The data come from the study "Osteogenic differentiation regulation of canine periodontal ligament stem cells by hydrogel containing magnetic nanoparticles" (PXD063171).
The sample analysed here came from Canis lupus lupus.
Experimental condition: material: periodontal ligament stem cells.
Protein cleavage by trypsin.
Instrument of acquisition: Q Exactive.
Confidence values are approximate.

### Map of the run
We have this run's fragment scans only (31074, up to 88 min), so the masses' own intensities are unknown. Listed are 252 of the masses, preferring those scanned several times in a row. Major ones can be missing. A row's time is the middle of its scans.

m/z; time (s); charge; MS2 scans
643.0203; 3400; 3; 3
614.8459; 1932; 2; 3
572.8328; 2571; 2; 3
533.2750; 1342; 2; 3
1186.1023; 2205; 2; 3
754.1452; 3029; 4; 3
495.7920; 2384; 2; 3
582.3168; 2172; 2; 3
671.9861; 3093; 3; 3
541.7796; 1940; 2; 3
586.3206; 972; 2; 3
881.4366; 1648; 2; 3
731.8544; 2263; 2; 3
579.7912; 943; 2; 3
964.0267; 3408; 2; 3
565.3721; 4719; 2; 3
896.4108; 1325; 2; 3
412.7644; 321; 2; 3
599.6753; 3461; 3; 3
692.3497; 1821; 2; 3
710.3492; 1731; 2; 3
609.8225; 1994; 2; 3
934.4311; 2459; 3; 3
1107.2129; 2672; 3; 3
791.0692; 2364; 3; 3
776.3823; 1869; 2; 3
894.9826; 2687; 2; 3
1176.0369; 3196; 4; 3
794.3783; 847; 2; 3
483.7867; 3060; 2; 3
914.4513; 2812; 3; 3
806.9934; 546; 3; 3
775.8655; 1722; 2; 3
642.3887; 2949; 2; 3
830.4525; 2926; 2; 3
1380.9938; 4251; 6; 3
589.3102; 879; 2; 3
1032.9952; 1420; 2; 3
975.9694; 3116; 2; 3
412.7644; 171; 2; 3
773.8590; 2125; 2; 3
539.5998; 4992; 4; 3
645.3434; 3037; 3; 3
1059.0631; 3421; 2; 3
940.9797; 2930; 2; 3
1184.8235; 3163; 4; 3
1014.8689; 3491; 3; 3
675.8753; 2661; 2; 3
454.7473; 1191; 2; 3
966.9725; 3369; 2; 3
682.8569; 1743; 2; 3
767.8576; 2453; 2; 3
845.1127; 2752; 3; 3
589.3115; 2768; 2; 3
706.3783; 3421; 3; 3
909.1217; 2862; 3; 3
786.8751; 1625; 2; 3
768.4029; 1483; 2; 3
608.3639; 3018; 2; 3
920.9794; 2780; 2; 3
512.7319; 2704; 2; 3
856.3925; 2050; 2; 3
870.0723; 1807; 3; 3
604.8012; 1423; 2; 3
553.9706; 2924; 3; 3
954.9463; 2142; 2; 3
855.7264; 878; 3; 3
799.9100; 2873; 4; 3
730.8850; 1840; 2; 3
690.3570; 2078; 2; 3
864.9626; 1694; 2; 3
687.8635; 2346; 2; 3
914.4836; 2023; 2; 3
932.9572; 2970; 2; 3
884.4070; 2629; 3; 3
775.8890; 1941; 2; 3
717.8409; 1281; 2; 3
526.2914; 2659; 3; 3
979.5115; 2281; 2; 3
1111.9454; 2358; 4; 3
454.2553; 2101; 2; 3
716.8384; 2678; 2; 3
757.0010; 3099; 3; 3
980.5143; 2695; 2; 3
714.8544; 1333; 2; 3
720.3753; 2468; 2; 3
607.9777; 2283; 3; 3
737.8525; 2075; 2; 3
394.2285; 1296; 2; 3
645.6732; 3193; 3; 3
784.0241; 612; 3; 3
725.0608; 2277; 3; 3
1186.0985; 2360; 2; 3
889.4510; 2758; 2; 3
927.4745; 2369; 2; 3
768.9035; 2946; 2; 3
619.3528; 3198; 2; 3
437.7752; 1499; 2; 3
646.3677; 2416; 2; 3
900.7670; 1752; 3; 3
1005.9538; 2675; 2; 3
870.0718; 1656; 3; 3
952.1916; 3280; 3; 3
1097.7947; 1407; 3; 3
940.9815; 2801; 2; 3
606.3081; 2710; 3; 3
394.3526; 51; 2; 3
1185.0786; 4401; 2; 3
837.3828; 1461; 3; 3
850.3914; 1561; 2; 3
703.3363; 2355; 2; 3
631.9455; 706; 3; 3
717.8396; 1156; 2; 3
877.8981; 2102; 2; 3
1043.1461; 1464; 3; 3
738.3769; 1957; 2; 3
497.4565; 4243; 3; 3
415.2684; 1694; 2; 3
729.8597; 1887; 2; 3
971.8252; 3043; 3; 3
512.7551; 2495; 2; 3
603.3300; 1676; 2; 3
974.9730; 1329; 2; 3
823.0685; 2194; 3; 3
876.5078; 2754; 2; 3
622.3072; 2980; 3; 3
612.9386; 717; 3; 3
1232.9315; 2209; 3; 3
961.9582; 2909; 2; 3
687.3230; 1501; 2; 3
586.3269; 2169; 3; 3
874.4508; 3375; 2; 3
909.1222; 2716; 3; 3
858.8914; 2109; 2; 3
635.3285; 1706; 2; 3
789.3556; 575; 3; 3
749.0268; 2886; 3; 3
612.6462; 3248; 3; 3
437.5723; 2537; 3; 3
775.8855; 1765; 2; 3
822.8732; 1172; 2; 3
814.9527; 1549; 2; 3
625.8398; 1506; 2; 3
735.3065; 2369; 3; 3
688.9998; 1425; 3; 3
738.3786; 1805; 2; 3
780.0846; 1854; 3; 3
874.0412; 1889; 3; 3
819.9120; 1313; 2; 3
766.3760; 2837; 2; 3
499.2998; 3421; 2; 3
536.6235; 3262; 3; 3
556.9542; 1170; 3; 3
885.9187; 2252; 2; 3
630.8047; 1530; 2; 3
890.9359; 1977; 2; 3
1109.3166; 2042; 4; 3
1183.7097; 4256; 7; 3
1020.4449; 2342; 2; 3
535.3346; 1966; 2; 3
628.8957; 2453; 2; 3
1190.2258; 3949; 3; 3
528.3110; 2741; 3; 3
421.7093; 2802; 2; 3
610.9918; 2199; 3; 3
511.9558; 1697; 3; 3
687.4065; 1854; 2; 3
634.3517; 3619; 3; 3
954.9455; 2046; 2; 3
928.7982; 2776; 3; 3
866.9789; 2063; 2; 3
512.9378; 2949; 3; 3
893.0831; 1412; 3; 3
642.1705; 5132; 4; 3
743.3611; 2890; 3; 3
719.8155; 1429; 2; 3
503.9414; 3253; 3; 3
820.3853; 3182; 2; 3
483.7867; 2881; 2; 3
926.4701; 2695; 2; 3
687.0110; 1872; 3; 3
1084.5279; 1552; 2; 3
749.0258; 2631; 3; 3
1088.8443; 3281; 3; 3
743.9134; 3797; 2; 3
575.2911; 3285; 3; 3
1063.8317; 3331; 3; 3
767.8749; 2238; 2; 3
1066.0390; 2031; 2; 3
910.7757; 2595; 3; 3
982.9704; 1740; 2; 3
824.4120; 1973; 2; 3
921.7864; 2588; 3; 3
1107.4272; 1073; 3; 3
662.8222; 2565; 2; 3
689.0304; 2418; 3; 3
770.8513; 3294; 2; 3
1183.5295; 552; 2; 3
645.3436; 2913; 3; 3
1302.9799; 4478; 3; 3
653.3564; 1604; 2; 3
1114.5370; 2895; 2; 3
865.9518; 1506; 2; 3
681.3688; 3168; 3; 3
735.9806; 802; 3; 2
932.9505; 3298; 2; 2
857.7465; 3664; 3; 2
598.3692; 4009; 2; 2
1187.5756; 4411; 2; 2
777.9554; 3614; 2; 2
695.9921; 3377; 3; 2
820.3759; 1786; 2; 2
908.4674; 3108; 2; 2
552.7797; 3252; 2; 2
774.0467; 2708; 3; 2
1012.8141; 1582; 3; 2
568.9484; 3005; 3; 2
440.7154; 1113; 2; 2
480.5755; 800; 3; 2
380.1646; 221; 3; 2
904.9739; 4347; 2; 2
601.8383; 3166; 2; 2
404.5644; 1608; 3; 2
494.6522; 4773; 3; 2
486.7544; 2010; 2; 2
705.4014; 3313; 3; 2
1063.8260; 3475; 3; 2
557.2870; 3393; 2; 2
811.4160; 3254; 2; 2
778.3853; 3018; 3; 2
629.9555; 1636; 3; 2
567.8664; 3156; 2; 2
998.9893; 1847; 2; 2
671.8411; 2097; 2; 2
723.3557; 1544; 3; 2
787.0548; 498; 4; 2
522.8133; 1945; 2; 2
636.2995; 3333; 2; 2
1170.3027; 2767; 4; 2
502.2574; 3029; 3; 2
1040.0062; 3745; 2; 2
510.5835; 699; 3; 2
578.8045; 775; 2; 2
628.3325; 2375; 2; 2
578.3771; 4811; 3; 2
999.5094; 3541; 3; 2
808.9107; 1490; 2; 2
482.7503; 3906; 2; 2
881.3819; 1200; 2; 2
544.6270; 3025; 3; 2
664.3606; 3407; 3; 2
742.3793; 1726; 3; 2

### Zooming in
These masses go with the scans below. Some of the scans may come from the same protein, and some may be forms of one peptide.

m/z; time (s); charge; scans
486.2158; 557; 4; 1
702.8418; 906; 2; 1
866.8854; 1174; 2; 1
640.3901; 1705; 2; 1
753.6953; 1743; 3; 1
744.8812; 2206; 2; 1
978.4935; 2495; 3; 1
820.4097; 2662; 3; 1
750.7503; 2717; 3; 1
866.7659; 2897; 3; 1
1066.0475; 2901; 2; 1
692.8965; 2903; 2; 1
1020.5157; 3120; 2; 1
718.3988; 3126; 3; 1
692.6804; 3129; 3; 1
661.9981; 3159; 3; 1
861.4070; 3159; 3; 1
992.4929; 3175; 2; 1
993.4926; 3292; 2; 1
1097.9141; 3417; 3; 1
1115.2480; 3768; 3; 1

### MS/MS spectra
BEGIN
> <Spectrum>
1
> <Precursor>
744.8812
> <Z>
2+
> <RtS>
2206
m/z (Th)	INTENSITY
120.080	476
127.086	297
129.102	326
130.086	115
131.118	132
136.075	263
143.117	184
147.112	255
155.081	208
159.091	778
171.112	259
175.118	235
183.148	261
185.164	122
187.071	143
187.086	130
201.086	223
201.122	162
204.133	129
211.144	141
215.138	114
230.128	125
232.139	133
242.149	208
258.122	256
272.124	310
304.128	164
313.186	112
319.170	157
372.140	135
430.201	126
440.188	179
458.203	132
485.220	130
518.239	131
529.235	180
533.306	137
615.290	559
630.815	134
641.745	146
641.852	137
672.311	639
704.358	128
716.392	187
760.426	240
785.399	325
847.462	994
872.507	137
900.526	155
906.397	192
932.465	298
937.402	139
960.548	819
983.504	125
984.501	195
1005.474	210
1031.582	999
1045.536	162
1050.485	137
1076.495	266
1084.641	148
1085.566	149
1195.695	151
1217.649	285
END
Proposed peptide: GDVTALFLGPPGC(+57.02)GK (prob. 0.99)
From: Immunity related GTPase Q (IRGQ, A0A8C0SIP4)
Peak assignments:
| m/z | ion |
|---|---|
| 672.311 | y7+ |
| 615.290 | y6+ |
| 120.080 | imm F |
| 129.102 | y1-H2O+ |
| 785.399 | y8+ |
| 272.124 | b3+ |
| 932.465 | y9+ |
| 1217.649 | y12+ |
| 147.112 | y1+ |
| 1045.536 | y10+ |
| 518.239 | y5+ |
| 204.133 | y2+ |
| 704.358 | b7+ |
| 130.086 | y1-NH3+ |

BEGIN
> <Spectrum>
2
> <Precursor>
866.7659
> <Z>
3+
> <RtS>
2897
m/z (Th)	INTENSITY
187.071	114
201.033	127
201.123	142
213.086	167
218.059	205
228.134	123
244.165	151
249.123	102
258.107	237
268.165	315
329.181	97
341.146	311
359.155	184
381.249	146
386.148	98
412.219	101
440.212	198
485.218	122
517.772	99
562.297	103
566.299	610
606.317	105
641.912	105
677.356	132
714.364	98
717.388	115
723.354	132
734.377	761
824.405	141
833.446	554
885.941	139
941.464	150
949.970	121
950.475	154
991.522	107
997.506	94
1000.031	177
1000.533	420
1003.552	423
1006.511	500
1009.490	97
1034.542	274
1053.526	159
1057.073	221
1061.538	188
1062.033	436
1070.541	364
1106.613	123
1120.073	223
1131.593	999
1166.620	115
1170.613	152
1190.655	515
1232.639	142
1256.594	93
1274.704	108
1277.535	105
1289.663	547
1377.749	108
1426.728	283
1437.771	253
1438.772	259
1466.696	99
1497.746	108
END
Proposed peptide: AGETVQLQC(+57.02)LAHGTPPLTFQWSR as its M+1 isotope (prob. 0.90)
From: Basement membrane-specific heparan sulfate proteoglycan core protein (HSPG2, A0A8C0RAX9)
Peak assignments:
| m/z | ion |
|---|---|
| 1131.593 | y9+ |
| 566.299 | y9++ |
| 1289.663 | y11+ |
| 1006.511 | y17++ |
| 1062.033 | y18-NH3++ |
| 1070.541 | y18++ |
| 341.146 | b4-H2O+ |
| 1426.728 | y12+ |
| 1034.542 | y8+ |
| 258.107 | b3+ |
| 1120.073 | y19++ |
| 440.212 | b5-H2O+ |
| 1061.538 | y18-H2O++ |
| 359.155 | b4+ |
| 950.475 | y16++ iso1 |
| 941.464 | y16-NH3++ |
| 201.123 | internal TV |
| 1232.639 | y10+ |
| 824.405 | y6+ |
| 885.941 | y15++ |
| 723.354 | y5+ |
| 228.134 | internal VQ |
| 949.970 | y16++ |
| 187.071 | internal GE |
| 1497.746 | y13+ |
| 249.123 | internal TF |
| 517.772 | y8++ |
| 1466.696 | b14+ |
| 329.181 | internal TVQ |
| 997.506 | y17-H2O++ |

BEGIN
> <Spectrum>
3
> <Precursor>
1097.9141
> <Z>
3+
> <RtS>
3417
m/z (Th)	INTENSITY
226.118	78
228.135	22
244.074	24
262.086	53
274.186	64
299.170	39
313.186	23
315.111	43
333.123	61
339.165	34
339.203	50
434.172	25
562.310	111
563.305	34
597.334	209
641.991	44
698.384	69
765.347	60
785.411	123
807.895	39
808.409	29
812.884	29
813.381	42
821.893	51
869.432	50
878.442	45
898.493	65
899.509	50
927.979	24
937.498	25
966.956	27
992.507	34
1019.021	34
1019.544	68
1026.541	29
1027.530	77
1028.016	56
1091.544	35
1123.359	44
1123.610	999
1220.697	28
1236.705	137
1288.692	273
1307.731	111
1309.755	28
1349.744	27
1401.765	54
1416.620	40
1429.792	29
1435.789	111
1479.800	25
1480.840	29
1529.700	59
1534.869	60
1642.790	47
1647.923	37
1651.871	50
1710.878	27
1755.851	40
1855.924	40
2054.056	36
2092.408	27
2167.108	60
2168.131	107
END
Proposed peptide: C(+57.02)TATNSAGTTQSHVLLLVQALPQISTPPEVR as its M+2 isotope (prob. 0.99)
From: Basement membrane-specific heparan sulfate proteoglycan core protein (HSPG2, A0A8C0RAX9)
Peak assignments:
| m/z | ion |
|---|---|
| 1123.610 | y10+ |
| 597.334 | y5+ |
| 1236.705 | y11+ |
| 785.411 | y7+ |
| 1307.731 | y12+ |
| 1435.789 | y13+ |
| 562.310 | y10++ |
| 226.118 | internal PQ |
| 1027.530 | b20++ |
| 698.384 | y6+ |
| 898.493 | y8+ |
| 274.186 | y2+ |
| 333.123 | b3+ |
| 2167.108 | b21+ |
| 1534.869 | y14+ |
| 765.347 | b15++ |
| 1529.700 | b15+ |
| 262.086 | b2+ |
| 821.893 | b16++ |
| 869.432 | b17-H2O++ |
| 339.203 | internal LPQ |
| 1642.790 | b16+ |
| 878.442 | b17++ |
| 315.111 | b3-H2O+ |
| 813.381 | b16-NH3++ |
| 1755.851 | b17+ |
| 1416.620 | b14+ |
| 299.170 | y5++ |
| 1647.923 | y15+ |
| 2054.056 | b20+ |
| 1019.021 | b20-NH3++ |
| 1026.541 | y9+ |
| 812.884 | b16-H2O++ |
| 434.172 | b4+ |
| 244.074 | b2-H2O+ |
| 927.979 | b18++ |
| 313.186 | internal QAL |
| 228.135 | internal VQ |

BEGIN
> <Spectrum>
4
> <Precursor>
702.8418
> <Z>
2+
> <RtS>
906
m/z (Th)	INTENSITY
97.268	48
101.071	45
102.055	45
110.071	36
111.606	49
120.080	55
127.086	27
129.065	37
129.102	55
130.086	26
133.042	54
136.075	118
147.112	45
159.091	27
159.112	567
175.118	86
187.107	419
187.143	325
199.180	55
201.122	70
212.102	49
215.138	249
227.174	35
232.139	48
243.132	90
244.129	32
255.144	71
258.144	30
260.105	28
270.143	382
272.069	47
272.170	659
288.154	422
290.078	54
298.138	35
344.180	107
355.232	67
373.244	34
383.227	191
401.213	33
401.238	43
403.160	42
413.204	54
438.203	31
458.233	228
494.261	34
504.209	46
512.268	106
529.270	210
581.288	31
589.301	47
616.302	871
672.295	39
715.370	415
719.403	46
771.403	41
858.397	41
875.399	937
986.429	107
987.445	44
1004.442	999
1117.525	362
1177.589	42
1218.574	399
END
Proposed peptide: SVTLEC(+57.02)VSAGEPR (prob. 0.99)
From: Basement membrane-specific heparan sulfate proteoglycan core protein (HSPG2, A0A8C0RAX9)
Peak assignments:
| m/z | ion |
|---|---|
| 1004.442 | y9+ |
| 875.399 | y8+ |
| 616.302 | y6+ |
| 272.170 | y2+ |
| 159.112 | a2+ |
| 288.154 | b3+ |
| 187.107 | b2+ |
| 715.370 | y7+ |
| 1218.574 | y11+ |
| 270.143 | b3-H2O+ |
| 1117.525 | y10+ |
| 187.143 | internal TL-CO |
| 215.138 | internal TL |
| 458.233 | y4+ |
| 529.270 | y5+ |
| 383.227 | b4-H2O+ |
| 344.180 | internal TLE |
| 986.429 | y9-H2O+ |
| 512.268 | b5-H2O+ |
| 243.132 | internal LE |
| 175.118 | y1+ |
| 255.144 | y2-NH3+ |
| 201.122 | internal VT |
| 133.042 | imm C(cam) |
| 290.078 | internal EC(+57.02) |
| 272.069 | internal EC(+57.02)-H2O |
| 504.209 | internal TLEC(+57.02) |
| 102.055 | imm E |
| 101.071 | internal AG-CO |
| 401.238 | b4+ |
| 403.160 | internal LEC(+57.02) |
| 858.397 | b8-H2O+ |
| 672.295 | b6-H2O+ |
| 129.065 | internal AG |
| 373.244 | a4+ |
| 401.213 | y3+ |
| 438.203 | y8++ |
| 258.144 | internal VSA |
| 260.105 | internal C(+57.02)V |

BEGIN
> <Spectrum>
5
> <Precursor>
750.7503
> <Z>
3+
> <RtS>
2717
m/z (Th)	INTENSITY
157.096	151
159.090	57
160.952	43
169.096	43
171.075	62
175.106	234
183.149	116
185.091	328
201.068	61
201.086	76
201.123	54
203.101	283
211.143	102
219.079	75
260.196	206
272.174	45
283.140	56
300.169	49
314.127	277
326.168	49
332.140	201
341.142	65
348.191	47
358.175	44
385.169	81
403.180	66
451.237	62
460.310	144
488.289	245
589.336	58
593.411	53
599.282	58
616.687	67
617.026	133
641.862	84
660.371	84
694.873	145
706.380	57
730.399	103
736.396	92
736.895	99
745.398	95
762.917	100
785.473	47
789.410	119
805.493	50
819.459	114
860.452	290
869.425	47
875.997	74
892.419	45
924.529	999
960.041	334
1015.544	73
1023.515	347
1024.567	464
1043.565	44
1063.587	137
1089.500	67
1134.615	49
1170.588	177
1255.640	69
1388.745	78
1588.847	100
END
Proposed peptide: TTEAPLIIRPDSGNPLDTVLK (prob. 0.99)
From: Nicotinamide phosphoribosyltransferase (A0A8C0SJE0)
Peak assignments:
| m/z | ion |
|---|---|
| 924.529 | y17++ |
| 1024.567 | y19++ |
| 960.041 | y18++ |
| 185.091 | b2-H2O+ |
| 203.101 | b2+ |
| 175.106 | a2+ |
| 260.196 | y2+ |
| 332.140 | b3+ |
| 460.310 | y4+ |
| 183.149 | internal PL-CO |
| 819.459 | y15++ |
| 211.143 | internal PL |
| 762.917 | y14++ |
| 385.169 | b4-H2O+ |
| 201.086 | internal EA |
| 875.997 | y16++ |
| 1255.640 | y12+ |
| 403.180 | b4+ |
| 706.380 | y13++ |
| 201.123 | internal TV |
| 593.411 | internal PLIIR |
| 326.168 | internal PLD |
| 785.473 | y7+ |
| 1043.565 | y10+ |
| 169.096 | internal AP |

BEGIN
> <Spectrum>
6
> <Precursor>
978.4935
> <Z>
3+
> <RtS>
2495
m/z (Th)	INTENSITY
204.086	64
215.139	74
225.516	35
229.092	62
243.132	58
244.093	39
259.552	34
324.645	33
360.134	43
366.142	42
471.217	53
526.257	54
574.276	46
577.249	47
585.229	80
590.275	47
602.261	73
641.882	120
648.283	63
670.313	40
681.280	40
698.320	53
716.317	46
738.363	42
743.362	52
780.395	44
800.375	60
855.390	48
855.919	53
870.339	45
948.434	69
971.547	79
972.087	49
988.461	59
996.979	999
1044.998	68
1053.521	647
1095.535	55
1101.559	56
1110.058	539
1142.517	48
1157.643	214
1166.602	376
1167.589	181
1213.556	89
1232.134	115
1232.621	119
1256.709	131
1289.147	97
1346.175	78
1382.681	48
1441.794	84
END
Proposed peptide: LENNMLLLPSVRPQDAGTYVC(+57.02)TATNR (prob. 0.90)
From: Basement membrane-specific heparan sulfate proteoglycan core protein (HSPG2, A0A8C0RAX9)
Peak assignments:
| m/z | ion |
|---|---|
| 996.979 | y18++ |
| 1053.521 | y19++ |
| 1110.058 | y20++ |
| 1166.602 | y21++ |
| 1232.134 | y22++ |
| 1289.147 | y23++ |
| 1213.556 | y11+ |
| 585.229 | b5-NH3+ |
| 1346.175 | y24++ |
| 215.139 | a2+ |
| 602.261 | b5+ |
| 1044.998 | y19-NH3++ |
| 229.092 | internal NN |
| 988.461 | y18-NH3++ |
| 243.132 | b2+ |
| 1101.559 | y20-NH3++ |
| 698.320 | b6-NH3+ |
| 471.217 | b4+ |
| 855.390 | y15++ |
| 1142.517 | y10+ |
| 360.134 | internal NNM |
| 244.093 | internal EN |

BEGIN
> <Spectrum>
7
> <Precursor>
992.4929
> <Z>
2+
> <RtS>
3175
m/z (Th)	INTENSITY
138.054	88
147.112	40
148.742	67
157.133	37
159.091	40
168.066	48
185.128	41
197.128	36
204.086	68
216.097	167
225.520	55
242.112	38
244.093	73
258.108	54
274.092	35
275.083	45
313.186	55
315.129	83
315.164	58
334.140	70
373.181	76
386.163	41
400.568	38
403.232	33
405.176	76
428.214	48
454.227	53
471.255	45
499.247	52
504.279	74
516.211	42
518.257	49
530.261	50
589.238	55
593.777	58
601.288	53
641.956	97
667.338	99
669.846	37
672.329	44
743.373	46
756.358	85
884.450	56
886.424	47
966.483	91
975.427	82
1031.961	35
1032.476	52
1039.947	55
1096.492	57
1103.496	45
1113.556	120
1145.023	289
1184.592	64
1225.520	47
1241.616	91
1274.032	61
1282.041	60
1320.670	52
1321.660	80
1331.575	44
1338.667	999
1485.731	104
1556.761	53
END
Proposed peptide: ALQDAFPGAFGELYTQGAK (prob. 0.99)
From: Glypican-1 (GPC1, A0A8P0PP94)
Peak assignments:
| m/z | ion |
|---|---|
| 1338.667 | y13+ |
| 216.097 | internal QD-CO |
| 1113.556 | y10+ |
| 1485.731 | y14+ |
| 667.338 | y6+ |
| 966.483 | y9+ |
| 1241.616 | y12+ |
| 315.129 | internal QDA |
| 1321.660 | y13-NH3+ |
| 405.176 | internal AFGE |
| 504.279 | y5+ |
| 244.093 | internal QD |
| 334.140 | internal DAF |
| 1184.592 | y11+ |
| 313.186 | b3+ |
| 1556.761 | y15+ |
| 499.247 | b5+ |
| 1320.670 | y13-H2O+ |
| 428.214 | b4+ |
| 743.373 | b7+ |
| 471.255 | a5+ |
| 185.128 | b2+ |
| 147.112 | y1+ |
| 669.846 | y13++ |
| 157.133 | a2+ |
| 403.232 | y4+ |

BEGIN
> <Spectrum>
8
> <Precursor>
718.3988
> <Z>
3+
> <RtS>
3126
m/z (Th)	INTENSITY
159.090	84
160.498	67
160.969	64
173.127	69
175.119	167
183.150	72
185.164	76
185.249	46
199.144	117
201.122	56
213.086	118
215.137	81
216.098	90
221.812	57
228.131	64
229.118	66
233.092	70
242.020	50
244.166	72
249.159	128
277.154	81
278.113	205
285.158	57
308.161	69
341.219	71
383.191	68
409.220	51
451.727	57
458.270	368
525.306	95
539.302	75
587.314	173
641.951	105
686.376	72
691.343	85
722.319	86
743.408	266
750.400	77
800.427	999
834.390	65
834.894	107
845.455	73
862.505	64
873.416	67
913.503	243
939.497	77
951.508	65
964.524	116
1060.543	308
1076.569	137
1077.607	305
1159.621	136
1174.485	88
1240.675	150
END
Proposed peptide: SQGLNLHTLLYLGGVEPSVR (prob. 0.99)
From: Basement membrane-specific heparan sulfate proteoglycan core protein (HSPG2, A0A8C0RAX9)
Peak assignments:
| m/z | ion |
|---|---|
| 800.427 | y8+ |
| 458.270 | y4+ |
| 1077.607 | b10+ |
| 743.408 | y7+ |
| 913.503 | y9+ |
| 587.314 | y5+ |
| 175.119 | y1+ |
| 1240.675 | b11+ |
| 1076.569 | y10+ |
| 249.159 | internal LY-CO |
| 964.524 | b9+ |
| 216.098 | b2+ |
| 215.137 | internal TL |
| 277.154 | internal LY |
| 750.400 | b7+ |
| 539.302 | b10++ |
| 686.376 | y6+ |
| 341.219 | internal LNL |
| 383.191 | internal GVEP |
| 229.118 | internal VE |
| 285.158 | y5-H2O++ |
| 201.122 | internal VE-CO |

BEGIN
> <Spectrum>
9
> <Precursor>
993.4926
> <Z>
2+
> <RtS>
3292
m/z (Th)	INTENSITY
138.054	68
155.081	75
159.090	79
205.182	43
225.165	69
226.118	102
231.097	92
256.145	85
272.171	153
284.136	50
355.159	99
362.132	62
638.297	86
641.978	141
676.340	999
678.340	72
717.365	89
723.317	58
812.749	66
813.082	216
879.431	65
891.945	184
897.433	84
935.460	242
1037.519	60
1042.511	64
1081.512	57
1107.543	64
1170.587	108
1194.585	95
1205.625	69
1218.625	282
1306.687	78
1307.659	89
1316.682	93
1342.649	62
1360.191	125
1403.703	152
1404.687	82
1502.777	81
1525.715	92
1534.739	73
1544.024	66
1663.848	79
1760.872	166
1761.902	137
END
Proposed peptide: no confident match

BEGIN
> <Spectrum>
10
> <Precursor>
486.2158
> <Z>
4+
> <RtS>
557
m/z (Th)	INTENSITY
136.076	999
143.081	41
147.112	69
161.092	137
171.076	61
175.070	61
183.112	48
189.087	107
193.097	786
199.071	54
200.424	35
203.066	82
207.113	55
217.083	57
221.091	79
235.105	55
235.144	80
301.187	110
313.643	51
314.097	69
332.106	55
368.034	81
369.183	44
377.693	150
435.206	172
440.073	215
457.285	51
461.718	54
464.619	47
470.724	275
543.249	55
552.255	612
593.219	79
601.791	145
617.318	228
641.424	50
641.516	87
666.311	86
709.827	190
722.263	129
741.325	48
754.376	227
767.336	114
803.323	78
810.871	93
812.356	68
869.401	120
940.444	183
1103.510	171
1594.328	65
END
Proposed peptide: GYTSDSEVYADHC(+57.02)RPGK (prob. 0.99)
From: Golgi-specific brefeldin A-resistance guanine nucleotide exchange factor 1 (GBF1, A0A8C0TKE6)
Peak assignments:
| m/z | ion |
|---|---|
| 136.076 | imm Y |
| 193.097 | a2+ |
| 552.255 | y9++ |
| 470.724 | y8++ |
| 617.318 | y5+ |
| 754.376 | y6+ |
| 709.827 | y12++ |
| 940.444 | y8+ |
| 435.206 | y7++ |
| 1103.510 | y9+ |
| 377.693 | y6++ |
| 601.791 | y10++ |
| 161.092 | internal TS-CO |
| 722.263 | b7-H2O+ |
| 869.401 | y7+ |
| 767.336 | y13++ |
| 301.187 | y3+ |
| 189.087 | internal TS |
| 666.311 | y11++ |
| 203.066 | internal SD |
| 221.091 | b2+ |
| 593.219 | b6-H2O+ |
| 147.112 | y1+ |
| 314.097 | internal DSE-H2O |
| 175.070 | internal SD-CO |
| 171.076 | internal TS-H2O |
| 217.083 | internal SE |
| 332.106 | internal DSE |
| 543.249 | y9-H2O++ |
| 461.718 | y8-H2O++ |
| 199.071 | internal SE-H2O |
| 457.285 | y4+ |
| 369.183 | y6-NH3++ |

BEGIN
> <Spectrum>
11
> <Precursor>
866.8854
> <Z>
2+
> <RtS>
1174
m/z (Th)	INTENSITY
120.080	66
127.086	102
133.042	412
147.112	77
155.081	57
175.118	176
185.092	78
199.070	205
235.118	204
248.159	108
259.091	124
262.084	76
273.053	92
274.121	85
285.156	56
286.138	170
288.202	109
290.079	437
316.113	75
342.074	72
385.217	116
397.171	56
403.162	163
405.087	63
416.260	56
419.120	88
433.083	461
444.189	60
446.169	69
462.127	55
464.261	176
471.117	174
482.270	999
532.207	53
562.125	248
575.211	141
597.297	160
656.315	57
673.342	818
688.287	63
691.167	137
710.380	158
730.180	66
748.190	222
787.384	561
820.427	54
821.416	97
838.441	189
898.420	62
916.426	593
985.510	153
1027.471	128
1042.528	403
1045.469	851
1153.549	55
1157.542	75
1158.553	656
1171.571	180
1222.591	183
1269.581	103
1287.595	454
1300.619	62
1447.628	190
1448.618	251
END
Proposed peptide: GDLC(+57.02)ELEENPC(+57.02)QLR (prob. 0.99)
From: Basement membrane-specific heparan sulfate proteoglycan core protein (HSPG2, A0A8C0RAX9)
Peak assignments:
| m/z | ion |
|---|---|
| 1045.469 | y8+ |
| 673.342 | y5+ |
| 1158.553 | y9+ |
| 916.426 | y7+ |
| 787.384 | y6+ |
| 1287.595 | y10+ |
| 290.079 | internal C(+57.02)E |
| 133.042 | imm C(cam) |
| 1447.628 | y11+ |
| 175.118 | y1+ |
| 286.138 | b3+ |
| 403.162 | internal LC(+57.02)E |
| 575.211 | b5+ |
| 259.091 | internal EE |
| 288.202 | y2+ |
| 1269.581 | y10-H2O+ |
| 274.121 | internal LC(+57.02) |
| 262.084 | internal C(+57.02)E-CO |
| 446.169 | b4+ |
| 898.420 | y7-H2O+ |
| 656.315 | y5-NH3+ |
| 416.260 | y3+ |
| 532.207 | internal C(+57.02)ELE |

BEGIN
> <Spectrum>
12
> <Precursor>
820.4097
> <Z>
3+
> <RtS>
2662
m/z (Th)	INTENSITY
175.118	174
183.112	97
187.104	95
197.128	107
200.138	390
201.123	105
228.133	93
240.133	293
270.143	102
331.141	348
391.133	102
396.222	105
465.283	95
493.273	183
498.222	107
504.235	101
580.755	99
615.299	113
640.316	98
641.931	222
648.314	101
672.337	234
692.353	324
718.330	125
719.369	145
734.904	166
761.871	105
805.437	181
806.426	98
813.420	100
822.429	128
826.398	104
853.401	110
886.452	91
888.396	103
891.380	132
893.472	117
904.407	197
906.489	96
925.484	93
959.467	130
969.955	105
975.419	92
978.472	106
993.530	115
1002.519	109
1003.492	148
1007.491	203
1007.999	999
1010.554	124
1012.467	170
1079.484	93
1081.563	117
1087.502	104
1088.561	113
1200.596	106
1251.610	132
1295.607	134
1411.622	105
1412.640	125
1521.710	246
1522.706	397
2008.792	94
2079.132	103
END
Proposed peptide: VAC(+57.02)LPPQGLPEPSVWWEHAGAR as its M+2 isotope (prob. 0.60); else VAC(+57.02)LPPQ(+0.98)GLPEPSVWWEHAGAR as its M+1 isotope (prob. 0.30)
From: Inactive tyrosine-protein kinase 7 (PTK7, A0A8C0QD72)
Peak assignments for the first candidate:
| m/z | ion |
|---|---|
| 1007.999 | y18++ iso1 |
| 1522.706 | y13+ iso1 |
| 331.141 | b3+ |
| 1521.710 | y13+ |
| 1007.491 | y18++ |
| 175.118 | y1+ |
| 1012.467 | y8+ |
| 1295.607 | y11+ |
| 498.222 | y8-NH3++ |
| 826.398 | y7+ |
| 648.314 | y11++ |
| 640.316 | y6+ |

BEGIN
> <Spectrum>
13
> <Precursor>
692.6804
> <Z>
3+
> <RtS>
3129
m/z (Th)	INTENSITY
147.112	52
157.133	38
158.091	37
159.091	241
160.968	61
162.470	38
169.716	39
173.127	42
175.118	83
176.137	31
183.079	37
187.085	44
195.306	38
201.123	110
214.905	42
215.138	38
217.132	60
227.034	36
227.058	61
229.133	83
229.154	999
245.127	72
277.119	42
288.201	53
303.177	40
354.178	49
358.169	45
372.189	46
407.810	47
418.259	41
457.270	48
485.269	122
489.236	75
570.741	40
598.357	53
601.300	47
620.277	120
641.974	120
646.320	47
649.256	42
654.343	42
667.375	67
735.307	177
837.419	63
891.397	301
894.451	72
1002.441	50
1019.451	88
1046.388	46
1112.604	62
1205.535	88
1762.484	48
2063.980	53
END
Proposed peptide: TSTANGLLLWQGVDMGEAGR (prob. 0.90)
From: Basement membrane-specific heparan sulfate proteoglycan core protein (HSPG2, A0A8C0RAX9)
Peak assignments:
| m/z | ion |
|---|---|
| 891.397 | y9+ |
| 159.091 | imm W |
| 735.307 | y7+ |
| 620.277 | y6+ |
| 1019.451 | y10+ |
| 1205.535 | y11+ |
| 175.118 | y1+ |
| 489.236 | y5+ |
| 245.127 | y5++ |
| 303.177 | y3+ |
| 158.091 | y1-NH3+ |

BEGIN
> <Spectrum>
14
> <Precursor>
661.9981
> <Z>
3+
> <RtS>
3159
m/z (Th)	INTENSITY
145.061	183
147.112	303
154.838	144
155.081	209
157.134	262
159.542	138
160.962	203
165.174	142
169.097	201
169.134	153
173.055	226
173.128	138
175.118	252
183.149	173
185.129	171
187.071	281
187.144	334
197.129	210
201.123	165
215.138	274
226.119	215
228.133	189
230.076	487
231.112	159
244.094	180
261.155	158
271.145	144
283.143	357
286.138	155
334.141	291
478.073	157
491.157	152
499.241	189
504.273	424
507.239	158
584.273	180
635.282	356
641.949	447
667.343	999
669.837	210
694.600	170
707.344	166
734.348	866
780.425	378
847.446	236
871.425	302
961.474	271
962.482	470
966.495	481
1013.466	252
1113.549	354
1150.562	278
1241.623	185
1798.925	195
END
Same neutral mass as scan 7, in a different charge state and at about the same time. Recurring here: that scan's b2+, y1+, y5+, y6+, y9+, y10+, y12+ and y13++.
Proposed peptide: ALQDAFPGAFGELYTQGAK (prob. 0.99)
From: Glypican-1 (GPC1, A0A8P0PP94)
Peak assignments:
| m/z | ion |
|---|---|
| 667.343 | y6+ |
| 966.495 | y9+ |
| 504.273 | y5+ |
| 780.425 | y7+ |
| 1113.549 | y10+ |
| 147.112 | y1+ |
| 871.425 | b9+ |
| 334.141 | internal DAF |
| 157.134 | a2+ |
| 226.119 | internal PGA |
| 669.837 | y13++ |
| 1241.623 | y12+ |
| 185.129 | b2+ |
| 201.123 | y2-NH3+ |

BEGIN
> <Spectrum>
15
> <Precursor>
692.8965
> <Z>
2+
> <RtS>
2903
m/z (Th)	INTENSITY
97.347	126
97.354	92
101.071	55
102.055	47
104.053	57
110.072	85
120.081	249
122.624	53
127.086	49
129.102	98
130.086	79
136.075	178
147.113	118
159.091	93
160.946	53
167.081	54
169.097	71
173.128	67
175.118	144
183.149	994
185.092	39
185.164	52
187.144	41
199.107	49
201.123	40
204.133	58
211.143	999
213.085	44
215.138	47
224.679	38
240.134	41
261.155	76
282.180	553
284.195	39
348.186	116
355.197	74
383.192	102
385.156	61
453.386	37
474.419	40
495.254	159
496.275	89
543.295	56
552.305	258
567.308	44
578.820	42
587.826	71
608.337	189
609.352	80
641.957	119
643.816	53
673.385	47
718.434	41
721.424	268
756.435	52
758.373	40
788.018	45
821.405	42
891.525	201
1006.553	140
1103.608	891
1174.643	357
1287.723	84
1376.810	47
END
Proposed peptide: PLAPDGILLFSGGK (prob. 0.99)
From: Basement membrane-specific heparan sulfate proteoglycan core protein (HSPG2, A0A8C0RAX9)
Peak assignments:
| m/z | ion |
|---|---|
| 211.143 | b2+ |
| 183.149 | a2+ |
| 1103.608 | y11+ |
| 282.180 | b3+ |
| 1174.643 | y12+ |
| 721.424 | y7+ |
| 552.305 | y11++ |
| 120.081 | imm F |
| 891.525 | y9+ |
| 608.337 | y6+ |
| 495.254 | y5+ |
| 1006.553 | y10+ |
| 147.113 | y1+ |
| 348.186 | y4+ |
| 383.192 | internal PDGI |
| 129.102 | y1-H2O+ |
| 496.275 | internal PDGIL |
| 1287.723 | y13+ |
| 130.086 | y1-NH3+ |
| 261.155 | y3+ |
| 169.097 | internal AP |
| 587.826 | y12++ |
| 204.133 | y2+ |
| 543.295 | y11-H2O++ |
| 213.085 | internal PD |
| 578.820 | y12-H2O++ |
| 284.195 | internal GIL |
| 185.092 | internal PD-CO |

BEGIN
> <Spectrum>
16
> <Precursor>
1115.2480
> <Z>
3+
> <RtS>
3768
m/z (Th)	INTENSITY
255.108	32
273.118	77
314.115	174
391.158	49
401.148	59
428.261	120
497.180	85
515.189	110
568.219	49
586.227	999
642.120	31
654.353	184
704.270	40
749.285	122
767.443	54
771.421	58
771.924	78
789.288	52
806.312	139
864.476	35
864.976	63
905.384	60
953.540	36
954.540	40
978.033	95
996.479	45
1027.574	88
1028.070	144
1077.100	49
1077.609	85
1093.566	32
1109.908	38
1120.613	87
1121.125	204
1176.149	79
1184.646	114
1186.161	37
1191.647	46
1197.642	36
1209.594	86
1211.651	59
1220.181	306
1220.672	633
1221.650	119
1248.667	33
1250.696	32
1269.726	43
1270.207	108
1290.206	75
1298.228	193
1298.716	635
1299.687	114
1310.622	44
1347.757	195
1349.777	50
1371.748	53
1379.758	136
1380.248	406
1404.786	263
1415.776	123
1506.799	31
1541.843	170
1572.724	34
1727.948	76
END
Proposed peptide: C(+39.99)VASNAYGVAQSVVNLSVHGPPTVSVLPEGPVR (prob. 0.70); else other (prob. 0.30)
From: Basement membrane-specific heparan sulfate proteoglycan core protein (HSPG2, A0A8C0RAX9), if the peptide is right
Peak assignments:
| m/z | ion |
|---|---|
| 586.227 | b6+ |
| 1380.248 | y27++ iso1 |
| 1220.181 | y24++ |
| 1404.786 | y14+ |
| 1347.757 | y13+ |
| 1298.228 | y26++ |
| 654.353 | y6+ |
| 314.115 | b3+ |
| 1541.843 | y15+ |
| 1028.070 | y20++ iso1 |
| 806.312 | b8+ |
| 1379.758 | y27++ |
| 749.285 | b7+ |
| 428.261 | y4+ |
| 1184.646 | y23++ |
| 515.189 | b5+ |
| 978.033 | y19++ |
| 1027.574 | y20++ |
| 1120.613 | y22++ |
| 1077.609 | y21++ iso1 |
| 497.180 | b5-H2O+ |
| 1176.149 | y23-NH3++ |
| 771.924 | y15++ iso1 |
| 273.118 | internal ASN |
| 1727.948 | y17+ |
| 864.976 | y17++ iso1 |
| 905.384 | b9+ |
| 1211.651 | y24-NH3++ |
| 401.148 | b4+ |
| 771.421 | y15++ |
| 767.443 | y7+ |
| 789.288 | b8-NH3+ |
| 1077.100 | y21++ |
| 568.219 | b6-H2O+ |
| 1269.726 | y25++ |
| 954.540 | y9+ iso1 |
| 953.540 | y9+ |
| 864.476 | y17++ |
| 1250.696 | y12+ |
| 255.108 | internal ASN-H2O |
| 1506.799 | y30-H2O++ |

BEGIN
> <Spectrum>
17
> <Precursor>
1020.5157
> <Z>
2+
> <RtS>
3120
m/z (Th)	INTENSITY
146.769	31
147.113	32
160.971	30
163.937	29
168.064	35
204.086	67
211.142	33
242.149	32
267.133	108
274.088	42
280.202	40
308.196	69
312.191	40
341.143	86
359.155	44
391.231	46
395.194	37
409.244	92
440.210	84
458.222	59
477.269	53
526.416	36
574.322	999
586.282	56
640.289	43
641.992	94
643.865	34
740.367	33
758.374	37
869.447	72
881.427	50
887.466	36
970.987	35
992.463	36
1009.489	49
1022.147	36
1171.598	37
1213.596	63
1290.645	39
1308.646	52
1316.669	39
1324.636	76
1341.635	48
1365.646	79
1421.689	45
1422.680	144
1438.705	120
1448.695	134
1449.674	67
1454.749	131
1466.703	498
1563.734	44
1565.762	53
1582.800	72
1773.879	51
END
Proposed peptide: AGETVQLQC(+57.02)LAHGTPPLTF (prob. 0.99)
From: Basement membrane-specific heparan sulfate proteoglycan core protein (HSPG2, A0A8C0RAX9)
Peak assignments:
| m/z | ion |
|---|---|
| 574.322 | y5+ |
| 1466.703 | b14+ |
| 1448.695 | b14-H2O+ |
| 1454.749 | y13+ |
| 1438.705 | a14+ |
| 267.133 | y2+ |
| 409.244 | internal TPPL |
| 341.143 | b4-H2O+ |
| 440.210 | b5-H2O+ |
| 1365.646 | b13+ |
| 1324.636 | y12-NH3+ |
| 869.447 | y8+ |
| 1582.800 | y14+ |
| 308.196 | internal PPL |
| 1449.674 | b14-NH3+ |
| 1213.596 | y11+ |
| 458.222 | b5+ |
| 586.282 | b6+ |
| 1565.762 | y14-NH3+ |
| 477.269 | y4+ |
| 1308.646 | b12+ |
| 1773.879 | b17+ |
| 359.155 | b4+ |
| 1563.734 | b15+ |
| 312.191 | internal PLT |
| 211.142 | internal PL |
| 242.149 | internal QL |

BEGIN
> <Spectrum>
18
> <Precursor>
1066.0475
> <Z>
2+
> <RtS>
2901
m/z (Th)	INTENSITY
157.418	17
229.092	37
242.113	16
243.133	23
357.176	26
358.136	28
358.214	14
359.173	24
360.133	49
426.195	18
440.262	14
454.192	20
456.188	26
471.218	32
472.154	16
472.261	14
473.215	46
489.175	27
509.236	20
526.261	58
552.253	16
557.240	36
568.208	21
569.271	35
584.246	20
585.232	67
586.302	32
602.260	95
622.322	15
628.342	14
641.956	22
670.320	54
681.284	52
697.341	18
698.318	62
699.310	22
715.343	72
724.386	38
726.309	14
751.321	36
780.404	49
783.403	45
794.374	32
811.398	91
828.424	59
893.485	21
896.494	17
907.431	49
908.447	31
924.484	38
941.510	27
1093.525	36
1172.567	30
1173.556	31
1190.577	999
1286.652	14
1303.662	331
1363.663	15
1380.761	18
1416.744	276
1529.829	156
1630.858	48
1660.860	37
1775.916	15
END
Relative to scan 6, the neutral mass is about 802.38 Da lighter. Recurring here: scan 6's b2+, b4+ and b5+.
Proposed peptide: LENNMLLLPSVRPQDAGTY (prob. 0.99)
From: Basement membrane-specific heparan sulfate proteoglycan core protein (HSPG2, A0A8C0RAX9)
Peak assignments:
| m/z | ion |
|---|---|
| 1190.577 | y11+ |
| 1303.662 | y12+ |
| 1416.744 | y13+ |
| 1529.829 | y14+ |
| 602.260 | b5+ |
| 811.398 | b7-NH3+ |
| 715.343 | b6+ |
| 585.232 | b5-NH3+ |
| 698.318 | b6-NH3+ |
| 828.424 | b7+ |
| 360.133 | internal NNM |
| 907.431 | y8+ |
| 473.215 | internal NNML |
| 924.484 | b8-NH3+ |
| 229.092 | internal NN |
| 1660.860 | y15+ |
| 751.321 | y7+ |
| 1093.525 | y10+ |
| 471.218 | b4+ |
| 1173.556 | y11-NH3+ |
| 1172.567 | y11-H2O+ |
| 358.136 | internal ENN |
| 941.510 | b8+ |
| 489.175 | internal ENNM |
| 357.176 | b3+ |
| 359.173 | internal NML |
| 243.133 | b2+ |
| 584.246 | b5-H2O+ |
| 454.192 | b4-NH3+ |
| 1380.761 | b12+ |
| 358.214 | internal MLL |
| 440.262 | internal PSVR |
| 472.261 | internal NMLL |

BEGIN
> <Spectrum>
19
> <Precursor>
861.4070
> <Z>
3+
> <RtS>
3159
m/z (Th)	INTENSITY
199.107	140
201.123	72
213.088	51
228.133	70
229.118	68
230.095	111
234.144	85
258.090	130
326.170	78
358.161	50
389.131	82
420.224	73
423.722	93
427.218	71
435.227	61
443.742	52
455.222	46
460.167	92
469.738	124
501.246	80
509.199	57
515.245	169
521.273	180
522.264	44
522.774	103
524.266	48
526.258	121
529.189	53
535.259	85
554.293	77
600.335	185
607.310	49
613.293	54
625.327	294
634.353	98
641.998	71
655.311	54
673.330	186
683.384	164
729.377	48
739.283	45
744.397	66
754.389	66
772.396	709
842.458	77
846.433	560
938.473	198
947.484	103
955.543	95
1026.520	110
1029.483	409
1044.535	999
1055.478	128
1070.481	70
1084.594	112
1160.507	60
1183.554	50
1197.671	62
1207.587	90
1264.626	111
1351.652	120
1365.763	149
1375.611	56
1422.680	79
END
Proposed peptide: VPAGSAAAFPC(+57.02)MASGYPTPDITWSK (prob. 0.99)
From: Basement membrane-specific heparan sulfate proteoglycan core protein (HSPG2, A0A8C0RAX9)
Peak assignments:
| m/z | ion |
|---|---|
| 1044.535 | y9+ |
| 772.396 | b9+ |
| 846.433 | y7+ |
| 1029.483 | b11+ |
| 625.327 | b8+ |
| 521.273 | y4+ |
| 199.107 | internal PT |
| 258.090 | internal PC(+57.02) |
| 1351.652 | y12+ |
| 230.095 | internal PC(+57.02)-CO |
| 1264.626 | y11+ |
| 1026.520 | y9-H2O+ |
| 947.484 | y8+ |
| 522.774 | y9++ |
| 634.353 | y5+ |
| 423.722 | y7++ |
| 460.167 | internal PC(+57.02)MA |
| 1207.587 | y10+ |
| 234.144 | y2+ |
| 389.131 | internal PC(+57.02)M |
| 1422.680 | y13+ |
| 326.170 | internal PDI |
| 554.293 | b7+ |
| 420.224 | y3+ |
| 427.218 | internal TPDI |
| 754.389 | b9-H2O+ |
| 1160.507 | b12+ |
| 1375.611 | b15+ |
| 613.293 | internal PDITW |
| 213.088 | internal PD |
| 607.310 | b8-H2O+ |
| 455.222 | internal PAGSAA |
Probable second peptide in the scan: EVEPALELLEPIDQK, 2+, precursor 861.97. Ions: b2+ 229.118, b3+ 358.161, y5+ 600.335, y6+ 729.377, y7+ 842.458, y8+ 955.543, y9+ 1084.594, y10+ 1197.671, y12+ 1365.763

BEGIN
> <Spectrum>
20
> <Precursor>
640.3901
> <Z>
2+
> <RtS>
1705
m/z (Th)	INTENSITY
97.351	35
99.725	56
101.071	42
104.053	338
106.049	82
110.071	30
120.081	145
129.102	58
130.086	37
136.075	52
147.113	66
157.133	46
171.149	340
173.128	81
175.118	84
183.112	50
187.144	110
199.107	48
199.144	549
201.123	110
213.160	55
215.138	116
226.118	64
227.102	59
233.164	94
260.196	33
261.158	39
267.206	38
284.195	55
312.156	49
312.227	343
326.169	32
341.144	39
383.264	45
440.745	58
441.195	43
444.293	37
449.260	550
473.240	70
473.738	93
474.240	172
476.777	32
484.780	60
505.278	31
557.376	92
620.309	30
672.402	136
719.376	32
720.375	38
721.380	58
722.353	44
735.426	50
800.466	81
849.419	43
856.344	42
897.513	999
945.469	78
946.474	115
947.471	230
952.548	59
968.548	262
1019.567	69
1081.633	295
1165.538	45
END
Proposed peptide: VVLAPQDLVVAR (prob. 0.99)
From: Inactive tyrosine-protein kinase 7 (PTK7, A0A8C0QD72)
Peak assignments:
| m/z | ion |
|---|---|
| 897.513 | y8+ |
| 449.260 | y8++ |
| 199.144 | b2+ |
| 312.227 | b3+ |
| 171.149 | a2+ |
| 1081.633 | y10+ |
| 968.548 | y9+ |
| 672.402 | y6+ |
| 557.376 | y5+ |
| 175.118 | y1+ |
| 800.466 | y7+ |
| 226.118 | internal PQ |
| 484.780 | y9++ |
| 440.745 | y8-NH3++ |
| 213.160 | internal VL |
| 284.195 | internal VLA |
| 383.264 | b4+ |
| 101.071 | imm Q |
| 341.144 | internal PQD |
| 444.293 | y4+ |
Probable second peptide in the scan: ISMPEVDMNLK, 2+, precursor 638.82. Ions: y1+ 147.113, b2+ 201.123, y2+ 260.196, y4+ 505.278, y5+ 620.309, y6+ 719.376, y8+ 945.469

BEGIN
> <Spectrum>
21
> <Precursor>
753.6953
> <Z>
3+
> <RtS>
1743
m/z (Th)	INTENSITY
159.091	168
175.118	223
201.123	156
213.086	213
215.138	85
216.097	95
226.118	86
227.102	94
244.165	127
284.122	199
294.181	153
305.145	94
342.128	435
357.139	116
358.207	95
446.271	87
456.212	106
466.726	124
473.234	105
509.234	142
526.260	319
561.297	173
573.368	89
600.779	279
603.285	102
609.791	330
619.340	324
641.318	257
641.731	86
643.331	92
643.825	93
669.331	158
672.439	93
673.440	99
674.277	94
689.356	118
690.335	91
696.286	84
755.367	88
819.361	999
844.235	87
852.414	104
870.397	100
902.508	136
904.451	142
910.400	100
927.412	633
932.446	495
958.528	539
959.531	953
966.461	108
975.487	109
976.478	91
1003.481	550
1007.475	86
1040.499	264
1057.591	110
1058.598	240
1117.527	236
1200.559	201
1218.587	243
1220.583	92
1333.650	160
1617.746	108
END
Proposed peptide: DRPSFSEIANTLGDNPADNKP as its M+1 isotope (prob. 0.99)
From: Inactive tyrosine-protein kinase 7 (PTK7, A0A8C0QD72)
Peak assignments:
| m/z | ion |
|---|---|
| 819.361 | b7+ |
| 927.412 | y9+ |
| 1003.481 | b9+ |
| 932.446 | b8+ |
| 609.791 | b11++ |
| 526.260 | y5-H2O+ |
| 600.779 | b11-H2O++ |
| 1040.499 | y10+ |
| 641.318 | y6+ |
| 1117.527 | b10+ |
| 1200.559 | b11-H2O+ |
| 284.122 | internal PAD |
| 904.451 | a8+ |
| 244.165 | y2+ |
| 466.726 | b8++ |
| 975.487 | a9+ |
| 1617.746 | b15+ |
| 473.234 | y4+ |
| 603.285 | b5+ |
| 870.397 | y8+ |
| 216.097 | internal NT |
| 358.207 | y3+ |
| 755.367 | y7+ |
| 215.138 | internal TL |

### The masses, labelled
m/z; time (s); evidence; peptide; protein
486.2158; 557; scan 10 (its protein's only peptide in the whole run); GYTSDSEVYADHC(+57.02)RPGK; GBF1 (rests on one peptide)
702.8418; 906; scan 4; SVTLEC(+57.02)VSAGEPR; HSPG2
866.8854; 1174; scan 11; GDLC(+57.02)ELEENPC(+57.02)QLR; HSPG2
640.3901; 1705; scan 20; VVLAPQDLVVAR; PTK7
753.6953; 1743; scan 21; DRPSFSEIANTLGDNPADNKP as its M+1 isotope; PTK7
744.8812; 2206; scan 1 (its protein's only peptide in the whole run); GDVTALFLGPPGC(+57.02)GK; IRGQ (rests on one peptide)
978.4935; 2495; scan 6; LENNMLLLPSVRPQDAGTYVC(+57.02)TATNR; HSPG2
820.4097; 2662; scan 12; VAC(+57.02)LPPQGLPEPSVWWEHAGAR as its M+2 isotope (uncertain); PTK7
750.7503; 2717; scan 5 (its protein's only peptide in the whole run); TTEAPLIIRPDSGNPLDTVLK; Nicotinamide phosphoribosyltransferase (A0A8C0SJE0) (rests on one peptide)
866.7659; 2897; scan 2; AGETVQLQC(+57.02)LAHGTPPLTFQWSR as its M+1 isotope; HSPG2
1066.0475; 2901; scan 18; LENNMLLLPSVRPQDAGTY; HSPG2
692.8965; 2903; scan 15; PLAPDGILLFSGGK; HSPG2
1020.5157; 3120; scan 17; AGETVQLQC(+57.02)LAHGTPPLTF; HSPG2
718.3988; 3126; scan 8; SQGLNLHTLLYLGGVEPSVR; HSPG2
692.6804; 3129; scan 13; TSTANGLLLWQGVDMGEAGR; HSPG2
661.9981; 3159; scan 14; ALQDAFPGAFGELYTQGAK; GPC1
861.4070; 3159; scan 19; VPAGSAAAFPC(+57.02)MASGYPTPDITWSK; HSPG2
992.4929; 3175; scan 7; ALQDAFPGAFGELYTQGAK; GPC1
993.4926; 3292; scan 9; unlabelled; -
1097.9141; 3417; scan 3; C(+57.02)TATNSAGTTQSHVLLLVQALPQISTPPEVR as its M+2 isotope; HSPG2
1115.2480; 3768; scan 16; C(+39.99)VASNAYGVAQSVVNLSVHGPPTVSVLPEGPVR (uncertain); HSPG2, if the peptide is right

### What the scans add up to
- Scans 2, 3, 4, 6, 8, 11, 13, 15, 17, 18 and 19: 11 peptides of Basement membrane-specific heparan sulfate proteoglycan core protein (HSPG2, A0A8C0RAX9). These scans cover residues 3081-3093, 3263-3285, 3506-3561, 3572-3597, 3916-3929, 4000-4019, 4094-4107 and 4189-4208 of its 4409 residues. Scan 16 may belong here too.
- Scans 12, 20 and 21: 3 peptides of Inactive tyrosine-protein kinase 7 (PTK7, A0A8C0QD72). These scans cover residues 227-238, 341-362 and 1050-1070 of its 1070 residues.